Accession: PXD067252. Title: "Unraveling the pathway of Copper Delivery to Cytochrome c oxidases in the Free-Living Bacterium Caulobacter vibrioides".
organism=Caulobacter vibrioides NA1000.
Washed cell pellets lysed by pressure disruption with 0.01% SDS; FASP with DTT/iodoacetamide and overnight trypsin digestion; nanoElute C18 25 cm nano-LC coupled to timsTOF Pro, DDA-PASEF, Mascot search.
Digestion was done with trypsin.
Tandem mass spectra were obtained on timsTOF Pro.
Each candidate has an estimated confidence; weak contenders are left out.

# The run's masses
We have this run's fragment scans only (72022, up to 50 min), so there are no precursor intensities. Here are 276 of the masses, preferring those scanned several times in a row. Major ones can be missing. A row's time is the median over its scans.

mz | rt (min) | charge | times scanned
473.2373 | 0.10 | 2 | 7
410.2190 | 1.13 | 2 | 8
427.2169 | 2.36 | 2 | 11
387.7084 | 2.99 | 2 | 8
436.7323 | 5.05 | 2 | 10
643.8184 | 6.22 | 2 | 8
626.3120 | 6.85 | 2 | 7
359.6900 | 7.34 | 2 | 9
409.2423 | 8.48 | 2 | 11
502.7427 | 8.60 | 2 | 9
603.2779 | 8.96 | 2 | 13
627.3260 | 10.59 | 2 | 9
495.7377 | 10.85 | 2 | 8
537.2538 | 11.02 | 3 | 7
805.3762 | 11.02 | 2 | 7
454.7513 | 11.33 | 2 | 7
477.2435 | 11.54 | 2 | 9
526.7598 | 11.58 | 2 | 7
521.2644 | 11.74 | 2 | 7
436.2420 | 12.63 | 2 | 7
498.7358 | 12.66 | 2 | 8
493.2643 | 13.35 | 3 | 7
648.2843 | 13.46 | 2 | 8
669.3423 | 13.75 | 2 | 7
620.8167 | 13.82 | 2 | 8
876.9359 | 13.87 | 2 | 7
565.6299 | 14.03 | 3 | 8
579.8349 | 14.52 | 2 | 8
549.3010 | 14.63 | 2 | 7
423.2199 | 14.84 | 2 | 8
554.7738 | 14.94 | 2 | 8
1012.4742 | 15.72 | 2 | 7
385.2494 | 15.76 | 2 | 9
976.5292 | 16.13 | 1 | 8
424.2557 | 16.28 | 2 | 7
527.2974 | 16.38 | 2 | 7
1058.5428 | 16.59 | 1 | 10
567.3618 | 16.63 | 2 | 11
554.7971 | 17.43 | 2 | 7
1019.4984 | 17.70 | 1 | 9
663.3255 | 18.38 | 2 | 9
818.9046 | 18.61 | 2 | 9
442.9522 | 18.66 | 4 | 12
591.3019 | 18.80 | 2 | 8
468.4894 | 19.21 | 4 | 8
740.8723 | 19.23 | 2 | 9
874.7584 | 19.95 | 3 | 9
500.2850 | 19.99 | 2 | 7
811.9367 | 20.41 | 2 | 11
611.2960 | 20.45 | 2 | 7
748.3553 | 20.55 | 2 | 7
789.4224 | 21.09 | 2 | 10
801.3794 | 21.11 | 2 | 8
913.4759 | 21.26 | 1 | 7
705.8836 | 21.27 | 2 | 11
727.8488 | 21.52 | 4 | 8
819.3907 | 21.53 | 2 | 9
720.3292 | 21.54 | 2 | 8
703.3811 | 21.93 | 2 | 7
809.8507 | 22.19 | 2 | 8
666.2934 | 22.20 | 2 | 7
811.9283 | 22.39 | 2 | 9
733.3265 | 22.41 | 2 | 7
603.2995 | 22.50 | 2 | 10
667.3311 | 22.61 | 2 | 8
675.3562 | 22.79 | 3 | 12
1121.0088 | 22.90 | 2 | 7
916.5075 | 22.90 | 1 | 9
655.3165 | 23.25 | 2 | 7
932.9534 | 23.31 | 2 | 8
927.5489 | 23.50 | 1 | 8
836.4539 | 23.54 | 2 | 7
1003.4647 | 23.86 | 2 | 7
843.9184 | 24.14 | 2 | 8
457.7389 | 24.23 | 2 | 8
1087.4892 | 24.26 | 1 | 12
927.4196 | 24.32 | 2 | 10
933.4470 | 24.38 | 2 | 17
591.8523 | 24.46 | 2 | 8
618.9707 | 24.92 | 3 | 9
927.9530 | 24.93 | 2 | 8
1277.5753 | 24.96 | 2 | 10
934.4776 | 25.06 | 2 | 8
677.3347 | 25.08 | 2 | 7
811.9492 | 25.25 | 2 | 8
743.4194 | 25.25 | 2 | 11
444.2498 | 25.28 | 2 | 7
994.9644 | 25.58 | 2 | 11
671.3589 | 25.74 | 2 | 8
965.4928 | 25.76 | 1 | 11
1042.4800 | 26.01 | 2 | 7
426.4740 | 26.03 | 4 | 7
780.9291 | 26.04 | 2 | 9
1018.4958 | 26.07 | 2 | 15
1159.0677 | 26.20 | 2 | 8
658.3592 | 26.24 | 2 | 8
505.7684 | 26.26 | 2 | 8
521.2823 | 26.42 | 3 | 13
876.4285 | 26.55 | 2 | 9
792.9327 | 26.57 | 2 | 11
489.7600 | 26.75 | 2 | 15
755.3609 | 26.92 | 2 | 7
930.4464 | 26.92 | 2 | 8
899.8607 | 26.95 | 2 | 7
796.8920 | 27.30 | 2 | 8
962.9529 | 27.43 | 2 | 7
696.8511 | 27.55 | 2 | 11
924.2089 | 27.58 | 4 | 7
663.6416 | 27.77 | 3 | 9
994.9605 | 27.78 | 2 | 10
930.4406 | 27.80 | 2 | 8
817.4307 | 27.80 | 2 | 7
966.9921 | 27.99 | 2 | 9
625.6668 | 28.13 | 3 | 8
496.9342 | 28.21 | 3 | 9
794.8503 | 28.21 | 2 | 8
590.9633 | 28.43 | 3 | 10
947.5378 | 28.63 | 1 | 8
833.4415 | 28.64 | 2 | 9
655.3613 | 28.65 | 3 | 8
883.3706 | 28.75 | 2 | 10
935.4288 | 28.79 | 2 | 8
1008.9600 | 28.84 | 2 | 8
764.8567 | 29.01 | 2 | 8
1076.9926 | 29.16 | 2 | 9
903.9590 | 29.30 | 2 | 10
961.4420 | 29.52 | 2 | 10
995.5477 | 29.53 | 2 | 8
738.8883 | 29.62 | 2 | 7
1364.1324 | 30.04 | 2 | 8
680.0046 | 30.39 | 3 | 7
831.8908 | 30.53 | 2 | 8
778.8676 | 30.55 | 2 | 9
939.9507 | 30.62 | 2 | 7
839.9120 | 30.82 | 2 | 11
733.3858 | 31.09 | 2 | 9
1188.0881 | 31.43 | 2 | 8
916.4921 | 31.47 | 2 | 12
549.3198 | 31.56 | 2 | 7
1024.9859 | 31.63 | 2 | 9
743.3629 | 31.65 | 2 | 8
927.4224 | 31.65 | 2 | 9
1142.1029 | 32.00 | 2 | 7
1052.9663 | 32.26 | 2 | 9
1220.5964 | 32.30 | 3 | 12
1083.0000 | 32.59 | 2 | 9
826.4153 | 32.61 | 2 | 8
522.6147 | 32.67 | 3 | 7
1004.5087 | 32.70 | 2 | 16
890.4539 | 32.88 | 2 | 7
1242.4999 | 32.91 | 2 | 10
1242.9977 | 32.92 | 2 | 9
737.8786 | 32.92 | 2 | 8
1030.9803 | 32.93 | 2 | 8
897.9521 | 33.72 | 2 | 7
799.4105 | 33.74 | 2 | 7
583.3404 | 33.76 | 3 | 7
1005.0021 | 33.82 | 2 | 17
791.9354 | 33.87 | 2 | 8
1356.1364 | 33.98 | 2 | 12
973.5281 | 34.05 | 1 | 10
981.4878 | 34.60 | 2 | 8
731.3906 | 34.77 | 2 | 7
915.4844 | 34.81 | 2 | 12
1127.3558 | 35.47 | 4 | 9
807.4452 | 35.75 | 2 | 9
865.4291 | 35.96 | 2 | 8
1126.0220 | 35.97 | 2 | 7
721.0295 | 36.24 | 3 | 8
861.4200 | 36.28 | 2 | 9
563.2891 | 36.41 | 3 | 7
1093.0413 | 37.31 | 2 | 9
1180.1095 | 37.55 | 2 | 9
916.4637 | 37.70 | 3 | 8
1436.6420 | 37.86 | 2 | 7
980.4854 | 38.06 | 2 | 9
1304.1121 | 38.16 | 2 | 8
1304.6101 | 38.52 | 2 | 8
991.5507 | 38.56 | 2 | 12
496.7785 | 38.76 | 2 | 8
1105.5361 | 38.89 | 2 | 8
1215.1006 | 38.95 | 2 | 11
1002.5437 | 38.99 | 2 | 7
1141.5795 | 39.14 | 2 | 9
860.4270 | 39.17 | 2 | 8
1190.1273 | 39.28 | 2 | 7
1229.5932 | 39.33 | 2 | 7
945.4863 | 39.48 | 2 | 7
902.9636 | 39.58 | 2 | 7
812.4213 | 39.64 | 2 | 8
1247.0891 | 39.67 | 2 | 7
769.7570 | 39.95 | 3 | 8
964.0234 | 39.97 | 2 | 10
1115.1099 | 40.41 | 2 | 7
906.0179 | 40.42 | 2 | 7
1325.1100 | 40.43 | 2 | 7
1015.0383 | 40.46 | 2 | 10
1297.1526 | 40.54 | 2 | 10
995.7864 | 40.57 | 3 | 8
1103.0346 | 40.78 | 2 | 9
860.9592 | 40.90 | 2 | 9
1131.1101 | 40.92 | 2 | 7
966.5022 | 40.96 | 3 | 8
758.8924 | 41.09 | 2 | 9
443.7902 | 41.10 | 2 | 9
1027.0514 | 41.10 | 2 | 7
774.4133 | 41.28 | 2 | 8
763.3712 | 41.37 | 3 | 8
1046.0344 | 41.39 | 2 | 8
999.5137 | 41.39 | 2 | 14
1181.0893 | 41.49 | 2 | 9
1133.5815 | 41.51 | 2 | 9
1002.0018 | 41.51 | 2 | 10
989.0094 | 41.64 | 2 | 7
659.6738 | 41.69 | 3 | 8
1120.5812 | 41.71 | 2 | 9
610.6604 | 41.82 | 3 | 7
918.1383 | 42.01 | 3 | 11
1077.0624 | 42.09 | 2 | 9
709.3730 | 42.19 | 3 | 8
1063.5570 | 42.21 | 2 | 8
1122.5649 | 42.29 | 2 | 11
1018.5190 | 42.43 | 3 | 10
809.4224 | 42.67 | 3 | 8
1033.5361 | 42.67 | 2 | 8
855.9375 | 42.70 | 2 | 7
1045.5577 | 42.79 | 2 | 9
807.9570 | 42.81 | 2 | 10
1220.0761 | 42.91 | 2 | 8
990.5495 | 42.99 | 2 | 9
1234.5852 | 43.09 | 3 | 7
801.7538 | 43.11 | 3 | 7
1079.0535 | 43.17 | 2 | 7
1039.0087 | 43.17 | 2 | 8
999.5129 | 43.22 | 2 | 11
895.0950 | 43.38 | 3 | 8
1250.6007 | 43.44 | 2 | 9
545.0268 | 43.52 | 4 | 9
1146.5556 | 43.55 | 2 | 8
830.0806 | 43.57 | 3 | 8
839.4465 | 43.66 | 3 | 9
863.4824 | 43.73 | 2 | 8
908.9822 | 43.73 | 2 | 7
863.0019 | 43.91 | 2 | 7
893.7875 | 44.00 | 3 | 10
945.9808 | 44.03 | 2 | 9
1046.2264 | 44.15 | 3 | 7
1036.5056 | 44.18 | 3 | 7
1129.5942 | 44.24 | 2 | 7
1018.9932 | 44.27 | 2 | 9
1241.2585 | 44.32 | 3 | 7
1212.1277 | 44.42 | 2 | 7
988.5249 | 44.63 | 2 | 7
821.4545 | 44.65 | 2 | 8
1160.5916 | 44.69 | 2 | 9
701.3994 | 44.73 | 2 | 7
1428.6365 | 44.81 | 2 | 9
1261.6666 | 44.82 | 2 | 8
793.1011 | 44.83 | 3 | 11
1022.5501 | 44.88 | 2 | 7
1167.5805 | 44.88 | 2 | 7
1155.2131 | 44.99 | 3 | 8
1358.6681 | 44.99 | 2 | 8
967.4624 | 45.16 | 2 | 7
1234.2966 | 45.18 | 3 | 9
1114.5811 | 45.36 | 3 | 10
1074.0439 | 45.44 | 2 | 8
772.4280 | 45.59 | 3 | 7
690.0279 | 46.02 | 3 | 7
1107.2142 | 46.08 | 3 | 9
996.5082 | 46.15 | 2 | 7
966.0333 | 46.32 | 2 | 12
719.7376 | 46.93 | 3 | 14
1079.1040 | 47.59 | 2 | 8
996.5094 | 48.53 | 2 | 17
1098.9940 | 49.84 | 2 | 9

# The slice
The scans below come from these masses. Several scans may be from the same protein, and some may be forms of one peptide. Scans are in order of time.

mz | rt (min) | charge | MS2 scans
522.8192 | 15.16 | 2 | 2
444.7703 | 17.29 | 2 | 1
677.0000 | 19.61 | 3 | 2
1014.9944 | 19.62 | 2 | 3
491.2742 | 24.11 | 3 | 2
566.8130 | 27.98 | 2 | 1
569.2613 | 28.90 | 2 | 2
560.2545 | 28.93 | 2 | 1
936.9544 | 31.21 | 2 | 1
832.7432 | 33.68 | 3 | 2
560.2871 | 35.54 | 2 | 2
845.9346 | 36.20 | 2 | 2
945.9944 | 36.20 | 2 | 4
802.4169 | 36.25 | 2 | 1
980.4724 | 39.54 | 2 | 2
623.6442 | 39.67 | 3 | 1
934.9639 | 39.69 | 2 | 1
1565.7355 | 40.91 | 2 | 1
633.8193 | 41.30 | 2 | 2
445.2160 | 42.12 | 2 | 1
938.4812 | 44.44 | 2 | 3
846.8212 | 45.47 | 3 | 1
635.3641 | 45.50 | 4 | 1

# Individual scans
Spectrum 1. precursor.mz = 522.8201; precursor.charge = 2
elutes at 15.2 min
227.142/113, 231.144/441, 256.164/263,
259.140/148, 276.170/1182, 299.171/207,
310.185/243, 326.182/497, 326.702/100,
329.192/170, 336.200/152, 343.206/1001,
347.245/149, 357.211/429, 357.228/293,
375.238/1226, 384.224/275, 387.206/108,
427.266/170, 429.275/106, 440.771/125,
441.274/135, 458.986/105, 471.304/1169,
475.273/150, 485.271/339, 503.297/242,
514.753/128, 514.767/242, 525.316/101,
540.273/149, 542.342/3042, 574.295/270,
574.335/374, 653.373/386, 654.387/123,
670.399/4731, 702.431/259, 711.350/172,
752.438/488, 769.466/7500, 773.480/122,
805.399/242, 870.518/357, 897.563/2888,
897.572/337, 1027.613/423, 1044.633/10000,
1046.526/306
Leading candidate: FKVQAKPAR
Reliability: 0.99
Source protein: DNA-binding protein HU (CCNA_02416, A0A0H3CAE3)
Annotated peaks: 343.206 is y3, 471.304 is y4, 542.342 is y5, 670.399 is y6, 769.466 is y7, 897.563 is y8, 276.170 is b2, 375.238 is b3, 503.297 is b4, 574.335 is b5, 702.431 is b6, 870.518 is b8, 326.182 is y3-NH3, 525.316 is y5-NH3, 653.373 is y6-NH3, 752.438 is y7-NH3, 440.771 is y8-NH3^2, 357.228 is b3-H2O, 347.245 is a3, 1044.633 is prec, 299.171 is VQA internal, 427.266 is KVQA internal, 441.274 is y8-NH3^2 13C

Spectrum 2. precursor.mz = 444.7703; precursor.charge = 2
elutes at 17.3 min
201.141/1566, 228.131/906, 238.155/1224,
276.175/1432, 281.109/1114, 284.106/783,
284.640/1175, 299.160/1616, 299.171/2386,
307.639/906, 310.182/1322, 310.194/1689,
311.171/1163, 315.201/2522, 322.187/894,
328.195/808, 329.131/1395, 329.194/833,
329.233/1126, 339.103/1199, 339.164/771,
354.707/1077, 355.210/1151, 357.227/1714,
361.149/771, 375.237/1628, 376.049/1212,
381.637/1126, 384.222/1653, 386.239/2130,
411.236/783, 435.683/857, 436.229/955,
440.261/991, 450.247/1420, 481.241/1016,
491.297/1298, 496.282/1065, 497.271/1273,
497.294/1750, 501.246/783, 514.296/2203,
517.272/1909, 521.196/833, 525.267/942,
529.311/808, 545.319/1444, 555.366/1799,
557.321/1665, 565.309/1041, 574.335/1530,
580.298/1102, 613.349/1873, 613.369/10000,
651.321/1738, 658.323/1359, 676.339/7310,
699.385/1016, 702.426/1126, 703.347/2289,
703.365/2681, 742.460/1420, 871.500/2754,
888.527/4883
Against scan 1, the neutral mass is about 156.10 Da lighter. Recurring here: that scan's b2, b3, b5 and b6. Moved by the same mass: scan 1's y4 to 315.201 (y3 here), y5 to 386.239 (y4 here), y6 to 514.296 (y5 here), y7 to 613.369 (y6 here).
Leading candidate: FKVQAKPA
Reliability: 0.98
Source protein: DNA-binding protein HU (CCNA_02416, A0A0H3CAE3)
Annotated peaks: 315.201 is y3, 386.239 is y4, 514.296 is y5, 613.369 is y6, 276.175 is b2, 375.237 is b3, 574.335 is b5, 702.426 is b6, 497.271 is y5-NH3, 357.227 is b3-H2O, 888.527 is prec, 299.171 is VQA internal, 328.195 is QAK internal

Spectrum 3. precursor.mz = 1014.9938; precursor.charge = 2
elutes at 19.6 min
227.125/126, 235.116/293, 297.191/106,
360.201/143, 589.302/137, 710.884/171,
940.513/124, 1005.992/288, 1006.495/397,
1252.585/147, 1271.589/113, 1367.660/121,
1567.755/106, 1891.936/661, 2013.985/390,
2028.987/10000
Leading candidate: HPGAVAEPQGPAAQEASANAR
Reliability: 0.90
Source protein: Conserved hypothetical membrane protein (CCNA_03084, A0A0H3CBD1)
Annotated peaks: 360.201 is y3, 589.302 is y6, 1367.660 is y14, 1567.755 is y16, 1891.936 is y20, 235.116 is b2, 1252.585 is y13-H2O, 1005.992 is prec-H2O^2, 1006.495 is prec-NH3^2, 2028.987 is prec

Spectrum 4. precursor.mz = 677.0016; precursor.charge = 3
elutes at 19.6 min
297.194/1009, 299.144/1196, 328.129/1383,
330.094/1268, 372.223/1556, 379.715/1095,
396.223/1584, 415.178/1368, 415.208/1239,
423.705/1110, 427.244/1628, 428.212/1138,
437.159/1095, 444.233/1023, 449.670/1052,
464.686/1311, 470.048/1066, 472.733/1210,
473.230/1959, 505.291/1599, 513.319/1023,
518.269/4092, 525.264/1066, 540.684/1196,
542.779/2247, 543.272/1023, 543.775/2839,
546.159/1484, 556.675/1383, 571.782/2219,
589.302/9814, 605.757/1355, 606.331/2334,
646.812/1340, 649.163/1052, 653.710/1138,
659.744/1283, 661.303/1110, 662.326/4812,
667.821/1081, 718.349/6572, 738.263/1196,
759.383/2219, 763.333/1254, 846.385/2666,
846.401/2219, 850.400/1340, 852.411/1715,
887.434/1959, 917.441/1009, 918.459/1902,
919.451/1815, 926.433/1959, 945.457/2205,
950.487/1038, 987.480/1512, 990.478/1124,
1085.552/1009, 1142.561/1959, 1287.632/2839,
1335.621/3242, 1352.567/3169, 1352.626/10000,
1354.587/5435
Leading candidate: HPGAVAEPQGPAAQEASANAR
Reliability: 0.90
Source protein: Conserved hypothetical membrane protein (CCNA_03084, A0A0H3CBD1)
Annotated peaks: 518.269 is y5, 589.302 is y6, 718.349 is y7, 846.401 is y8, 423.705 is y8^2, 917.441 is y9, 1085.552 is y11, 543.272 is y11^2, 1142.561 is y12, 571.782 is y12^2, 662.326 is b7, 759.383 is b8, 887.434 is b9, 472.733 is b10^2, 444.233 is b5-H2O, 926.433 is b10-H2O, 396.223 is PGAVA internal, 525.264 is PGAVAE internal

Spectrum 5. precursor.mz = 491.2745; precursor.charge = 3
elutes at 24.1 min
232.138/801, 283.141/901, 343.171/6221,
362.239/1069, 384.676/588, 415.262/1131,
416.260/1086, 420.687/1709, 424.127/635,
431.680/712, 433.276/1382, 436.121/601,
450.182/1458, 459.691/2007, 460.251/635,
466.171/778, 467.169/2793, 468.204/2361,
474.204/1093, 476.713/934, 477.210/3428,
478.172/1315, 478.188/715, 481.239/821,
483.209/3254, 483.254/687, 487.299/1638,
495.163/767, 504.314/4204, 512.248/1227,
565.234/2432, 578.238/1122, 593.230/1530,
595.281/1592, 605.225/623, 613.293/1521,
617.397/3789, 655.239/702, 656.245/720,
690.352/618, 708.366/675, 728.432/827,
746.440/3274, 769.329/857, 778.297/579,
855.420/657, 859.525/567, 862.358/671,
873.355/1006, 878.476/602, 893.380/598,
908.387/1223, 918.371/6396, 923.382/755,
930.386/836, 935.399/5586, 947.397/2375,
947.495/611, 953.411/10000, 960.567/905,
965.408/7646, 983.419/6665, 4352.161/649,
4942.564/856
Leading candidate: NPATGATIEIAASKK
Reliability: 0.99
Source protein: DNA-binding protein HU (CCNA_02416, A0A0H3CAE3)
Annotated peaks: 362.239 is y3, 433.276 is y4, 504.314 is y5, 617.397 is y6, 746.440 is y7, 859.525 is y8, 960.567 is y9, 283.141 is b3, 512.248 is b6, 613.293 is b7, 855.420 is b9, 415.262 is y4-H2O, 728.432 is y7-H2O, 595.281 is b7-H2O, 708.366 is b8-H2O

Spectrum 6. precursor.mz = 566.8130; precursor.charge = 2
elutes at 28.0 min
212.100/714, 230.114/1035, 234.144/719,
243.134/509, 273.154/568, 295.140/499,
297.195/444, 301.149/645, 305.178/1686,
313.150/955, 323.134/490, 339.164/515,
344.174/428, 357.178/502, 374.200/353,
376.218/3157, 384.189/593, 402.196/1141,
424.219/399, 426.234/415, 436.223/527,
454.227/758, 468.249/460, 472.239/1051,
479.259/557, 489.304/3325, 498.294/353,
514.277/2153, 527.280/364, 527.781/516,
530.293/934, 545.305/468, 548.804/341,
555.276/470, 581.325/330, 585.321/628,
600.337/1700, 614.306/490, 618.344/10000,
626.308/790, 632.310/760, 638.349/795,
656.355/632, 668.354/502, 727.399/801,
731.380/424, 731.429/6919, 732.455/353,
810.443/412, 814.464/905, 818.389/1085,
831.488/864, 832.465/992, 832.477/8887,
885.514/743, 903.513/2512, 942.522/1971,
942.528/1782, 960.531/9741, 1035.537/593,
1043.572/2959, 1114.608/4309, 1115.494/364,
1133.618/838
Leading candidate: ATGATIEIAASK
Reliability: 0.99
Source protein: DNA-binding protein HU (CCNA_02416, A0A0H3CAE3)
Annotated peaks: 234.144 is y2, 305.178 is y3, 376.218 is y4, 489.304 is y5, 618.344 is y6, 731.429 is y7, 832.477 is y8, 903.513 is y9, 960.531 is y10, 230.114 is b3, 301.149 is b4, 402.196 is b5, 600.337 is y6-H2O, 814.464 is y8-H2O, 942.528 is y10-H2O, 1043.572 is y11-H2O, 212.100 is b3-H2O, 384.189 is b5-H2O, 626.308 is b7-H2O, 810.443 is b9-H2O, 273.154 is a4, 374.200 is a5, 243.134 is IE internal

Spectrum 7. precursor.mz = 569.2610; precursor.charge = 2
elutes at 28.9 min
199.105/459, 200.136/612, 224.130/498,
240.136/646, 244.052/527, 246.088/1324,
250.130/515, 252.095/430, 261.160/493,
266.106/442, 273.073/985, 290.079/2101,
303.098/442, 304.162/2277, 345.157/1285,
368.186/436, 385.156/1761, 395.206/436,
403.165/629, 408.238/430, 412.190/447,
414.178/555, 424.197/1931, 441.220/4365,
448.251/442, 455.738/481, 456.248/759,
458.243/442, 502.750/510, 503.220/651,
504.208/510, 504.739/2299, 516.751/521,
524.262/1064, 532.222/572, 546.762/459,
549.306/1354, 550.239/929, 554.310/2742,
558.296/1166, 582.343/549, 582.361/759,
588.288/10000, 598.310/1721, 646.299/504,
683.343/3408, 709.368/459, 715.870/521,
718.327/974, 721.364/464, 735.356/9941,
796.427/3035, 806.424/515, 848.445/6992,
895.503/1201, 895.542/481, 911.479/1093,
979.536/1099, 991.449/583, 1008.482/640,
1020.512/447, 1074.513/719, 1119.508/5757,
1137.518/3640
Leading candidate: EC(cam)LFFHER
Reliability: 0.99
Source protein: N-succinylarginine dihydrolase 2 (astB2, Q9A7W1)
Annotated peaks: 304.162 is y2, 441.220 is y3, 588.288 is y4, 735.356 is y5, 368.186 is y5^2, 848.445 is y6, 1008.482 is y7, 504.739 is y7^2, 290.079 is b2, 403.165 is b3, 550.239 is b4, 424.197 is y3-NH3, 718.327 is y5-NH3, 991.449 is y7-NH3, 385.156 is b3-H2O, 532.222 is b4-H2O, 1137.518 is prec, 261.160 is LF internal, 414.178 is FHE internal

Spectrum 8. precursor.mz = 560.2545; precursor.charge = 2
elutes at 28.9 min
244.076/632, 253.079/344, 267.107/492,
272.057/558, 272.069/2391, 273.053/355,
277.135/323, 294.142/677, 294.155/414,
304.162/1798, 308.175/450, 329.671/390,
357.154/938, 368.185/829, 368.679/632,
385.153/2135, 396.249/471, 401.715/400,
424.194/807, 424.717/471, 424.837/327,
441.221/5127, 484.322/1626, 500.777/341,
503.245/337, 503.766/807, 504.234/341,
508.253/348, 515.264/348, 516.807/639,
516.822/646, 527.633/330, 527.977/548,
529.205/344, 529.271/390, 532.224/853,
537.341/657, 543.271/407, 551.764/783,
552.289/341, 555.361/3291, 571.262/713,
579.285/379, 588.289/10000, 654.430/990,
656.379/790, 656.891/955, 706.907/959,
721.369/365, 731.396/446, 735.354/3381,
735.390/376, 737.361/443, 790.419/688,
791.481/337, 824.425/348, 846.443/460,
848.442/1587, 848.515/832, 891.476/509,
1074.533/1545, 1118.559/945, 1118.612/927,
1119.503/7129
Relative to scan 7, this peptide measures about 18.01 Da lighter. The peaks in common include that scan's y2, y3, y4, y5, y5^2 and y6. Moved by the same mass: scan 7's b2 to 272.069, b3 to 385.153, b4 to 532.224.
Leading candidate: (pyro)-EC(cam)LFFHER
Reliability: 0.90
Source protein: N-succinylarginine dihydrolase 2 (astB2, Q9A7W1)
Annotated peaks: 304.162 is y2, 441.221 is y3, 588.289 is y4, 735.354 is y5, 368.185 is y5^2, 848.442 is y6, 424.717 is y6^2, 272.069 is b2, 385.153 is b3, 532.224 is b4, 424.194 is y3-NH3, 571.262 is y4-NH3, 244.076 is a2, 357.154 is a3, 1119.503 is prec, 267.107 is HE internal

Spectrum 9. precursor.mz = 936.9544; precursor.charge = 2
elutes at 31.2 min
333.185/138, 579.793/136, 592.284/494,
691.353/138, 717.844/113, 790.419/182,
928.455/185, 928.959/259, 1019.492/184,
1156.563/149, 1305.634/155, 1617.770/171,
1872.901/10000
Leading candidate: AAIEGGAFHNDVVC(cam)VGTR
Reliability: 0.90
Source protein: N-succinylarginine dihydrolase 2 (astB2, Q9A7W1)
Annotated peaks: 333.185 is y3, 592.284 is y5, 691.353 is y6, 790.419 is y7, 1019.492 is y9, 1156.563 is y10, 1872.901 is prec

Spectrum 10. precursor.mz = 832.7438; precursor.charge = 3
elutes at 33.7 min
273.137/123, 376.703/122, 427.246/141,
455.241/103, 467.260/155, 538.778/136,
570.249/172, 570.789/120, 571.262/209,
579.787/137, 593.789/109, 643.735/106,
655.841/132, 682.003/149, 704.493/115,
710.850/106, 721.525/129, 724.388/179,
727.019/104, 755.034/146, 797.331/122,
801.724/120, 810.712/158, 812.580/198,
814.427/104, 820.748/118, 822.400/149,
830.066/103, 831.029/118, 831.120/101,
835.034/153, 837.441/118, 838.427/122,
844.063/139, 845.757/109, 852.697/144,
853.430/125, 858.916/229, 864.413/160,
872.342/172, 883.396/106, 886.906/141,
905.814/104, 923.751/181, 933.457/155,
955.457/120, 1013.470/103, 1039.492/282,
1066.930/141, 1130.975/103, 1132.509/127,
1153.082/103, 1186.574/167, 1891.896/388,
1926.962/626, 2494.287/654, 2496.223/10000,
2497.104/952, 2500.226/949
Leading candidate: FAVHDPLPAQPHFADEGAANHVR
Reliability: 0.90
Source protein: N-succinylarginine dihydrolase 2 (astB2, Q9A7W1)
Annotated peaks: 724.388 is y7, 853.430 is y8, 1039.492 is y10, 1186.574 is y11, 593.789 is y11^2, 710.850 is y13^2, 858.916 is y16^2, 1926.962 is y18, 727.019 is y20^3, 455.241 is b4, 538.778 is b10^2, 655.841 is b12^2, 822.400 is b15^2, 886.906 is b16^2, 955.457 is y18-NH3^2, 427.246 is a4, 2496.223 is prec

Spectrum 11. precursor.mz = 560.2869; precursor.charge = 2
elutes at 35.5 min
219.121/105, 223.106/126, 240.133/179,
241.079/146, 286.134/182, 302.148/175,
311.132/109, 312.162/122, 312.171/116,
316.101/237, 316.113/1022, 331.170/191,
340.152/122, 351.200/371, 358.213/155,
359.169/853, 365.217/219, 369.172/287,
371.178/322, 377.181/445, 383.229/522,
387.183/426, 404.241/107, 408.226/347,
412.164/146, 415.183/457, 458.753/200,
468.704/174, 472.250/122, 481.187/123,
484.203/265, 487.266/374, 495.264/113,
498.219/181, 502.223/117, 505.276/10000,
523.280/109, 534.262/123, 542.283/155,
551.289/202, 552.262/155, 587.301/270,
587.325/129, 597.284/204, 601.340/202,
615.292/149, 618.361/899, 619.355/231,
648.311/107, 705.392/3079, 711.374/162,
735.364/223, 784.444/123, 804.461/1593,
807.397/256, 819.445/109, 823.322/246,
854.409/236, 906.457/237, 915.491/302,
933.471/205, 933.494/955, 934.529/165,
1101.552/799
Leading candidate: GEEVSIPGFGK
Reliability: 0.99
Source protein: DNA-binding protein HU (CCNA_02416, A0A0H3CAE3)
Annotated peaks: 351.200 is y3, 408.226 is y4, 505.276 is y5, 618.361 is y6, 705.392 is y7, 804.461 is y8, 933.494 is y9, 316.113 is b3, 415.183 is b4, 502.223 is b5, 615.292 is b6, 601.340 is y6-NH3, 915.491 is y9-H2O, 484.203 is b5-H2O, 597.284 is b6-H2O, 587.301 is a6, 551.289 is prec-H2O^2, 302.148 is PGF internal, 359.169 is PGFG internal

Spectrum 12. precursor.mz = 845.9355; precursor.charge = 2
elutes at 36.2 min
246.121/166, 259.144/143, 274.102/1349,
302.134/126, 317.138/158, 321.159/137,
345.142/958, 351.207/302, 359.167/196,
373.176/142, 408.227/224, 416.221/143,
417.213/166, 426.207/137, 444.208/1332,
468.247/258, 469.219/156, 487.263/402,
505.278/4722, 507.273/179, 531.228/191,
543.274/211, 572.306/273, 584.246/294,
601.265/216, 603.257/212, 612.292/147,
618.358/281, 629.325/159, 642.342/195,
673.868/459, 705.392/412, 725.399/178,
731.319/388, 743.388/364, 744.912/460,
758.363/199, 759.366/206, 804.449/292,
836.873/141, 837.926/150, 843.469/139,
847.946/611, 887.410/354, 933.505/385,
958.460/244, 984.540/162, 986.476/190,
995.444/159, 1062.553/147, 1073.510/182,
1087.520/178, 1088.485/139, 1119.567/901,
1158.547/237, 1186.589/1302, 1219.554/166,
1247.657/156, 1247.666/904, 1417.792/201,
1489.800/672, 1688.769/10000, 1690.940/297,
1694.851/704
Compared with scan 11, this peptide measures about 571.30 Da heavier. The peaks in common include scan 11's y3, y4, y5, y6, y7, y8 and y9. Moved by the same mass: scan 11's b3 to 887.410 (b9 here), b4 to 986.476 (b10 here), b5 to 1073.510 (b11 here), b6 to 1186.589 (b12 here).
Leading candidate: SDAAVKGEEVSIPGFGK
Reliability: 0.99
Source protein: DNA-binding protein HU (CCNA_02416, A0A0H3CAE3)
Annotated peaks: 351.207 is y3, 408.227 is y4, 505.278 is y5, 618.358 is y6, 705.392 is y7, 804.449 is y8, 933.505 is y9, 1062.553 is y10, 1119.567 is y11, 1247.666 is y12, 673.868 is y13^2, 1417.792 is y14, 744.912 is y15^2, 274.102 is b3, 345.142 is b4, 444.208 is b5, 572.306 is b6, 629.325 is b7, 758.363 is b8, 887.410 is b9, 986.476 is b10, 1073.510 is b11, 1186.589 is b12, 612.292 is b7-NH3

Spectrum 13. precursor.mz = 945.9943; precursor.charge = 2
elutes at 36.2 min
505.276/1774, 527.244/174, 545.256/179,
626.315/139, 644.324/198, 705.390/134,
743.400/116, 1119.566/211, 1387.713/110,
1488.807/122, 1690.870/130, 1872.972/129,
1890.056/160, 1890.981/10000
Relative to scan 12, the neutral mass is about 200.12 Da heavier. Recurring here: that scan's y5, y7 and y11. Shifted by that mass: that scan's b4 to 545.256 (b6 here), b5 to 644.324 (b7 here).
Leading candidate: SISDAAVKGEEVSIPGFGK
Reliability: 0.90
Source protein: DNA-binding protein HU (CCNA_02416, A0A0H3CAE3)
Annotated peaks: 505.276 is y5, 705.390 is y7, 1119.566 is y11, 1488.807 is y15, 1690.870 is y17, 545.256 is b6, 644.324 is b7, 527.244 is b6-H2O, 626.315 is b7-H2O, 1890.981 is prec

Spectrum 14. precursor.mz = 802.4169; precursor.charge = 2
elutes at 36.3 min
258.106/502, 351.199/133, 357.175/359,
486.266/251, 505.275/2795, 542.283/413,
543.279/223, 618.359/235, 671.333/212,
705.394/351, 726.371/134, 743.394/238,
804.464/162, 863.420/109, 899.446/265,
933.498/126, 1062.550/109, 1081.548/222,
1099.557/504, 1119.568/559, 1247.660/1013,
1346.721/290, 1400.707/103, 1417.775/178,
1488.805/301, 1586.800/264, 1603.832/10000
Relative to scan 12, this peptide measures about 87.04 Da lighter. The peaks in common include scan 12's y6, y7, y8, y9, y10, y11, y12 and y14. Shifted by that mass: that scan's b4 to 258.106 (b3 here), b5 to 357.175 (b4 here), b7 to 542.283 (b6 here), b8 to 671.333 (b7 here), b10 to 899.446 (b9 here).
Leading candidate: DAAVKGEEVSIPGFGK
Reliability: 0.99
Source protein: DNA-binding protein HU (CCNA_02416, A0A0H3CAE3)
Annotated peaks: 351.199 is y3, 505.275 is y5, 618.359 is y6, 705.394 is y7, 804.464 is y8, 933.498 is y9, 1062.550 is y10, 1119.568 is y11, 1247.660 is y12, 1346.721 is y13, 1417.775 is y14, 1488.805 is y15, 258.106 is b3, 357.175 is b4, 542.283 is b6, 671.333 is b7, 899.446 is b9, 1099.557 is b11, 1400.707 is b14, 1081.548 is b11-H2O, 1603.832 is prec

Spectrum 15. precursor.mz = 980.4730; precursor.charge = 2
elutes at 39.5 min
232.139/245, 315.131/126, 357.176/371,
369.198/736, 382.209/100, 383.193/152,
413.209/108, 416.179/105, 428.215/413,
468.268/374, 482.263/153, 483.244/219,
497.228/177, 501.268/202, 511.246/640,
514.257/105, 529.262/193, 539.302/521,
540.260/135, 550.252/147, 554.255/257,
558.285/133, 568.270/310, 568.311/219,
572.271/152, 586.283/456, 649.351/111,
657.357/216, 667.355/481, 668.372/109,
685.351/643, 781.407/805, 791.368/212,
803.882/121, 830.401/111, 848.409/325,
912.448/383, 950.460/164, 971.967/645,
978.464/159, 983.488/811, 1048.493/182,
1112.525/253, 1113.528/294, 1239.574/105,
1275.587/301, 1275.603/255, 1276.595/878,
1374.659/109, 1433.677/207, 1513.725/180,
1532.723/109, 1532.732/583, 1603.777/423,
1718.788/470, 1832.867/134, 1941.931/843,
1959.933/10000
Leading candidate: AGLDATGVYEAMNQAVHGR
Reliability: 0.99
Source protein: Imidazole glycerol phosphate synthase subunit HisH (hisH, Q9A231)
Annotated peaks: 232.139 is y2, 369.198 is y3, 468.268 is y4, 539.302 is y5, 667.355 is y6, 781.407 is y7, 912.448 is y8, 983.488 is y9, 1112.525 is y10, 1275.587 is y11, 1374.659 is y12, 1532.732 is y14, 1603.777 is y15, 1718.788 is y16, 357.176 is b4, 428.215 is b5, 529.262 is b6, 586.283 is b7, 685.351 is b8, 848.409 is b9, 1048.493 is b11, 511.246 is b6-H2O, 568.270 is b7-H2O, 830.401 is b9-H2O, 501.268 is a6, 558.285 is a7, 657.357 is a8, 971.967 is prec-NH3^2, 1959.933 is prec, 1113.528 is y10 13C

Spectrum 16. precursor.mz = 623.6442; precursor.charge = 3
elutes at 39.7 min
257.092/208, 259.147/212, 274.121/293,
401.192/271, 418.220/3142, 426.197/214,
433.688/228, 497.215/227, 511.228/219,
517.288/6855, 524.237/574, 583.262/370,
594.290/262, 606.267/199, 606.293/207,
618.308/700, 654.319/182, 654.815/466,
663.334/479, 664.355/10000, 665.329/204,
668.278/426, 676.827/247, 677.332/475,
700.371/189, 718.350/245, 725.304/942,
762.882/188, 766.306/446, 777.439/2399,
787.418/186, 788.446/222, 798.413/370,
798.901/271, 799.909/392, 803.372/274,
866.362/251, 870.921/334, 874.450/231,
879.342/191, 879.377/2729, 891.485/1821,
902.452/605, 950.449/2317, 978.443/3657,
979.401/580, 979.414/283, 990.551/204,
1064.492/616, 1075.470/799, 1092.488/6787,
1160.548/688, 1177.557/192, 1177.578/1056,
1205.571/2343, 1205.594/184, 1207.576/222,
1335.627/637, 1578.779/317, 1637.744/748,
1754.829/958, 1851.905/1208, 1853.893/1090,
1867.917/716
Leading candidate: LC(cam)AEHGGPGVNLFVWGR
Reliability: 0.99
Source protein: N-succinylarginine dihydrolase 2 (astB2, Q9A7W1)
Annotated peaks: 418.220 is y3, 517.288 is y4, 259.147 is y4^2, 664.355 is y5, 777.439 is y6, 891.485 is y7, 990.551 is y8, 762.882 is y14^2, 798.413 is y15^2, 274.121 is b2, 668.278 is b6, 725.304 is b7, 879.377 is b9, 978.443 is b10, 1092.488 is b11, 1205.571 is b12, 676.827 is b13^2, 401.192 is y3-NH3, 874.450 is y7-NH3, 1578.779 is y15-NH3, 1075.470 is b11-NH3, 594.290 is b12-H2O^2, 950.449 is a10, 1064.492 is a11, 1177.578 is a12

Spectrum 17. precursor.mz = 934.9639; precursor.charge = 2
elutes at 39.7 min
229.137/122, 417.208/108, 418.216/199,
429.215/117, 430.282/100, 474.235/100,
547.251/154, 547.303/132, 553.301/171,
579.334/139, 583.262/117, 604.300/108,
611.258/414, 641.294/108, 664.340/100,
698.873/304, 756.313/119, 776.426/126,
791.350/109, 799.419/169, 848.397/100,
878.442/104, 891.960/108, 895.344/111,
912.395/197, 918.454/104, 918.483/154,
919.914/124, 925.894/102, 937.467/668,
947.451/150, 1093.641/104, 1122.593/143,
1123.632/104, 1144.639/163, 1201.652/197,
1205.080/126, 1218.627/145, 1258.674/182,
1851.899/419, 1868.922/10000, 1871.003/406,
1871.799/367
Leading candidate: LC(cam)AEHGGPGVNLFVWGR
Reliability: 0.90
Source protein: N-succinylarginine dihydrolase 2 (astB2, Q9A7W1)
Annotated peaks: 418.216 is y3, 1144.639 is y10, 1201.652 is y11, 1258.674 is y12, 611.258 is b5, 1868.922 is prec

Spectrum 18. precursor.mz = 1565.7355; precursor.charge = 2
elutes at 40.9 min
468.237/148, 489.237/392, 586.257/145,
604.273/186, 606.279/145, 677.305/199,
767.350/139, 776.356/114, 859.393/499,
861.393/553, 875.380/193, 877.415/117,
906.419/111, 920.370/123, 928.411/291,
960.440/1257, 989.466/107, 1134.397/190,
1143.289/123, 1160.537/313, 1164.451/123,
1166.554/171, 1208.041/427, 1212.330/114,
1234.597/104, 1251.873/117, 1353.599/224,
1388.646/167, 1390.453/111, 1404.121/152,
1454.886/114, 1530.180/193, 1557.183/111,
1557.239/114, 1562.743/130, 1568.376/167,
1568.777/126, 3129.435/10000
Leading candidate: DAPALAAAAC(cam)SASPMWAANAATVTPSADAADGR with an M+1 precursor
Reliability: 0.55
Lower-ranked matches: DAPALAAAAC(cam)SASPMWAAN(deam)AATVTPSADAADGR [0.05]; other [0.40]
Source protein: N-succinylarginine dihydrolase 2 (astB2, Q9A7W1), if the peptide is right
Annotated peaks, assuming the first: 489.237 is y5, 604.273 is y6, 859.393 is y9, 960.440 is y10, 1160.537 is y12, 468.237 is b5, 586.257 is y6-H2O, 3129.435 is prec

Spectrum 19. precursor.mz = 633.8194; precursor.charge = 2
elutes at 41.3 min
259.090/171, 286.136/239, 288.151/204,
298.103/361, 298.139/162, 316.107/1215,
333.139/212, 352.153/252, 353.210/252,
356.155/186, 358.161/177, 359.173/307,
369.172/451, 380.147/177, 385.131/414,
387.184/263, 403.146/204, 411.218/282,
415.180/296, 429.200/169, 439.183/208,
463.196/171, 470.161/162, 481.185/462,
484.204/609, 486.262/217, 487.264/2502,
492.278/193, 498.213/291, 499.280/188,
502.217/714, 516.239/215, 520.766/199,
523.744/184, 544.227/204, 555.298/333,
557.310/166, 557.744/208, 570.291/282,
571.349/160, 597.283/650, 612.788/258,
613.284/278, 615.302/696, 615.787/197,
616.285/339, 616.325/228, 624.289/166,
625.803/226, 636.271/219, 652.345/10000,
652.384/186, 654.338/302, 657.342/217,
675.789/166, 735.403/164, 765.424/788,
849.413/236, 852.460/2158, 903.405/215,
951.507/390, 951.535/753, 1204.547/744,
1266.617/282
Against scan 11, this peptide measures about 147.07 Da heavier. Recurring here: that scan's b4, b5 and b6. Shifted by that mass: scan 11's y4 to 555.298 (y5 here), y5 to 652.345 (y6 here), y6 to 765.424 (y7 here), y7 to 852.460 (y8 here), y8 to 951.535 (y9 here).
Leading candidate: GEEVSIPGFGKF
Reliability: 0.90
Source protein: DNA-binding protein HU (CCNA_02416, A0A0H3CAE3)
Annotated peaks: 555.298 is y5, 652.345 is y6, 765.424 is y7, 852.460 is y8, 951.535 is y9, 415.180 is b4, 502.217 is b5, 615.302 is b6, 298.103 is b3-H2O, 484.204 is b5-H2O, 597.283 is b6-H2O, 358.161 is EEV internal, 359.173 is PGFG internal, 487.264 is PGFGK internal

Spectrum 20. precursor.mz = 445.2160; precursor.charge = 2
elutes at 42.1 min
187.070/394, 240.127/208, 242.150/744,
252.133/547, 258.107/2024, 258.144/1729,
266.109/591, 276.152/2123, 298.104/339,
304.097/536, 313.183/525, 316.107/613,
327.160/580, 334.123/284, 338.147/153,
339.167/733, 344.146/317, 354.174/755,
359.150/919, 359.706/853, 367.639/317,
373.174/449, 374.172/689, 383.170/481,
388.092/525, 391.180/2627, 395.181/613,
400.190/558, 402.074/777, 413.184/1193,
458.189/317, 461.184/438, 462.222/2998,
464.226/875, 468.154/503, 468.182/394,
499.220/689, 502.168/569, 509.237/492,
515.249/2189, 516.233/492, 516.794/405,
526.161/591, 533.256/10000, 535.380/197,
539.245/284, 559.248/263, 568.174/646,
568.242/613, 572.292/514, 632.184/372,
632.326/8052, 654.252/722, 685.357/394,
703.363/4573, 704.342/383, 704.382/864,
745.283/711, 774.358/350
Leading candidate: DAAVAADEK
Reliability: 0.99
Source protein: DNA-binding protein HU (CCNA_02416, A0A0H3CAE3)
Annotated peaks: 276.152 is y2, 391.180 is y3, 462.222 is y4, 533.256 is y5, 632.326 is y6, 703.363 is y7, 187.070 is b2, 258.107 is b3, 258.144 is y2-H2O, 373.174 is y3-H2O, 515.249 is y5-H2O, 516.233 is y5-NH3, 685.357 is y7-H2O, 339.167 is b4-H2O, 242.150 is AAV internal

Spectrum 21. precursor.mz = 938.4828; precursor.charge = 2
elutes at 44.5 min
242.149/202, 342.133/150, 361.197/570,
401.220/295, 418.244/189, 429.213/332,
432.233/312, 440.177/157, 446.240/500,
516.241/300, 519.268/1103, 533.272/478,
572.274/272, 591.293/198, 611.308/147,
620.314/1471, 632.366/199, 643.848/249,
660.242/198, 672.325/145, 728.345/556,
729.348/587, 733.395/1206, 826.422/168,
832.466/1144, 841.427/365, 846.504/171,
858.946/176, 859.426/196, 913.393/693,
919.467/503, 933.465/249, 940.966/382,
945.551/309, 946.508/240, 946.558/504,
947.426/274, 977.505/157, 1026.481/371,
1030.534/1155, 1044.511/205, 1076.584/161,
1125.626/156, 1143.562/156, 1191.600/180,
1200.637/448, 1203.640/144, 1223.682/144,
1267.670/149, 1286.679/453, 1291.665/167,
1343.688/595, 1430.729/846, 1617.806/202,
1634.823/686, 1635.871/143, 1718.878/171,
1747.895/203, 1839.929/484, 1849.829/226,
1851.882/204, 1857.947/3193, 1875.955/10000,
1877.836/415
Leading candidate: QLGFSGPDEIVLTSAWR
Reliability: 0.99
Source protein: N-succinylarginine dihydrolase 2 (astB2, Q9A7W1)
Annotated peaks: 361.197 is y2, 432.233 is y3, 519.268 is y4, 620.314 is y5, 733.395 is y6, 832.466 is y7, 945.551 is y8, 1286.679 is y11, 643.848 is y11^2, 1343.688 is y12, 1430.729 is y13, 1634.823 is y15, 1747.895 is y16, 242.149 is b2, 446.240 is b4, 533.272 is b5, 1044.511 is b10, 1143.562 is b11, 1617.806 is y15-NH3, 429.213 is b4-NH3, 516.241 is b5-NH3, 572.274 is b6-H2O, 913.393 is b9-H2O, 1026.481 is b10-H2O, 418.244 is a4, 1875.955 is prec

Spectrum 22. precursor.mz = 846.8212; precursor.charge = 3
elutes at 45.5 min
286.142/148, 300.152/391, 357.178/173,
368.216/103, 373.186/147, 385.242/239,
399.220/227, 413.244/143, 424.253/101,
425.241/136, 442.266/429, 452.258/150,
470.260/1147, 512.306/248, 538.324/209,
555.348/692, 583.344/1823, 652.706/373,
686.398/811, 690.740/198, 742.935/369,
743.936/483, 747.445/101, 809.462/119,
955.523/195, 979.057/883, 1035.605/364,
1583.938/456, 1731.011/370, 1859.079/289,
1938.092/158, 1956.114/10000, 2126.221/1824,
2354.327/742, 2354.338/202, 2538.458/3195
Leading candidate: LADLGLPQFVLPPHERPAVSLLR
Reliability: 0.90
Source protein: N-succinylarginine dihydrolase 2 (astB2, Q9A7W1)
Annotated peaks: 686.398 is y12^2, 742.935 is y13^2, 1583.938 is y14, 1731.011 is y15, 1859.079 is y16, 1956.114 is y17, 2126.221 is y19, 2354.338 is y21, 300.152 is b3, 413.244 is b4, 470.260 is b5, 583.344 is b6, 955.523 is b9, 512.306 is y9-NH3^2, 1938.092 is y17-H2O, 385.242 is a4, 442.266 is a5, 555.348 is a6, 2538.458 is prec, 286.142 is DLG internal, 357.178 is ADLG internal, 373.186 is PQF internal, 399.220 is DLGL internal

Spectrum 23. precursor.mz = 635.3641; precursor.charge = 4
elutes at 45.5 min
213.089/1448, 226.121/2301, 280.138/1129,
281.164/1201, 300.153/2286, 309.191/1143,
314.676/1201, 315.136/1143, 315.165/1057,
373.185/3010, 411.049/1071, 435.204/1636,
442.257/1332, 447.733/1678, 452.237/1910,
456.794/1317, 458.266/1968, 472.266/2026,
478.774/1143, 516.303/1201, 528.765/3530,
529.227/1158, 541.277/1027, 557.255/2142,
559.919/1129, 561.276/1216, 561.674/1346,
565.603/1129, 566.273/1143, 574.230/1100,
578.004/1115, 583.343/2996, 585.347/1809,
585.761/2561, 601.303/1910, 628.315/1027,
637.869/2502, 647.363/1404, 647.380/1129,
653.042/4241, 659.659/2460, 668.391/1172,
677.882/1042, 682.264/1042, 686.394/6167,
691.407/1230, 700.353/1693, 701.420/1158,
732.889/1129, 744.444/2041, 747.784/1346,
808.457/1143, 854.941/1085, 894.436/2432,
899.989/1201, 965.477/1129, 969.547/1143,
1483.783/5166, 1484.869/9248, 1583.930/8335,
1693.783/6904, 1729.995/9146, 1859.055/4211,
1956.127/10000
The same neutral mass as scan 22, in a different charge state and at about the same time. Recurring here: that scan's b3, b6, y12^2, y14, y16 and y17.
Leading candidate: LADLGLPQFVLPPHERPAVSLLR
Reliability: 0.90
Source protein: N-succinylarginine dihydrolase 2 (astB2, Q9A7W1)
Annotated peaks: 637.869 is y11^2, 686.394 is y12^2, 1484.869 is y13, 1583.930 is y14, 1859.055 is y16, 1956.127 is y17, 300.153 is b3, 583.343 is b6, 808.457 is b8, 677.882 is y12-NH3^2, 969.547 is y17-H2O^2, 373.185 is PQF internal

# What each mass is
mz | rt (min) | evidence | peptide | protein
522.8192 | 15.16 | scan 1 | FKVQAKPAR | DNA-binding protein HU (A0A0H3CAE3)
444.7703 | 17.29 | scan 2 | FKVQAKPA | DNA-binding protein HU (A0A0H3CAE3)
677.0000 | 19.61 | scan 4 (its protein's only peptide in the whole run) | HPGAVAEPQGPAAQEASANAR | Conserved hypothetical membrane protein (A0A0H3CBD1) (rests on one peptide)
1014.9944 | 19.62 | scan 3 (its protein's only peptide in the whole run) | HPGAVAEPQGPAAQEASANAR | Conserved hypothetical membrane protein (A0A0H3CBD1) (rests on one peptide)
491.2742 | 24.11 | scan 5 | NPATGATIEIAASKK | DNA-binding protein HU (A0A0H3CAE3)
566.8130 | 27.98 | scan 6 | ATGATIEIAASK | DNA-binding protein HU (A0A0H3CAE3)
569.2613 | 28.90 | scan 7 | EC(cam)LFFHER | astB2
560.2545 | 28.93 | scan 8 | (pyro)-EC(cam)LFFHER | astB2
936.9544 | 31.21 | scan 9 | AAIEGGAFHNDVVC(cam)VGTR | astB2
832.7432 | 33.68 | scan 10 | FAVHDPLPAQPHFADEGAANHVR | astB2
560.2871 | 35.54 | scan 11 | GEEVSIPGFGK | DNA-binding protein HU (A0A0H3CAE3)
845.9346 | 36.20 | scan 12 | SDAAVKGEEVSIPGFGK | DNA-binding protein HU (A0A0H3CAE3)
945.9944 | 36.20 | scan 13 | SISDAAVKGEEVSIPGFGK | DNA-binding protein HU (A0A0H3CAE3)
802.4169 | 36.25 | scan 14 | DAAVKGEEVSIPGFGK | DNA-binding protein HU (A0A0H3CAE3)
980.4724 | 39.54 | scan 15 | AGLDATGVYEAMNQAVHGR | hisH
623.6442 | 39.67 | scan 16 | LC(cam)AEHGGPGVNLFVWGR | astB2
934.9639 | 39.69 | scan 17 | LC(cam)AEHGGPGVNLFVWGR | astB2
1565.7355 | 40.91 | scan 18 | DAPALAAAAC(cam)SASPMWAANAATVTPSADAADGR with an M+1 precursor (uncertain) | astB2, if the peptide is right
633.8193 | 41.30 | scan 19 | GEEVSIPGFGKF | DNA-binding protein HU (A0A0H3CAE3)
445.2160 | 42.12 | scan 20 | DAAVAADEK | DNA-binding protein HU (A0A0H3CAE3)
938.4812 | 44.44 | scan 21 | QLGFSGPDEIVLTSAWR | astB2
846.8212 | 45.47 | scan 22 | LADLGLPQFVLPPHERPAVSLLR | astB2
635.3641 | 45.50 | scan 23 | LADLGLPQFVLPPHERPAVSLLR | astB2

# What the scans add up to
- Scans 1, 2, 5, 6, 11, 12, 13, 14, 19 and 20: 10 peptides of DNA-binding protein HU (CCNA_02416, A0A0H3CAE3). These scans cover residues 8-16, 32-59 and 63-77 of its 92 residues.
- Scans 7, 8, 9, 10, 16, 17, 21, 22 and 23: 6 peptides of N-succinylarginine dihydrolase 2 (astB2, Q9A7W1). These scans cover residues 53-92, 160-199 and 238-263 of its 446 residues. Scan 18 may belong here too.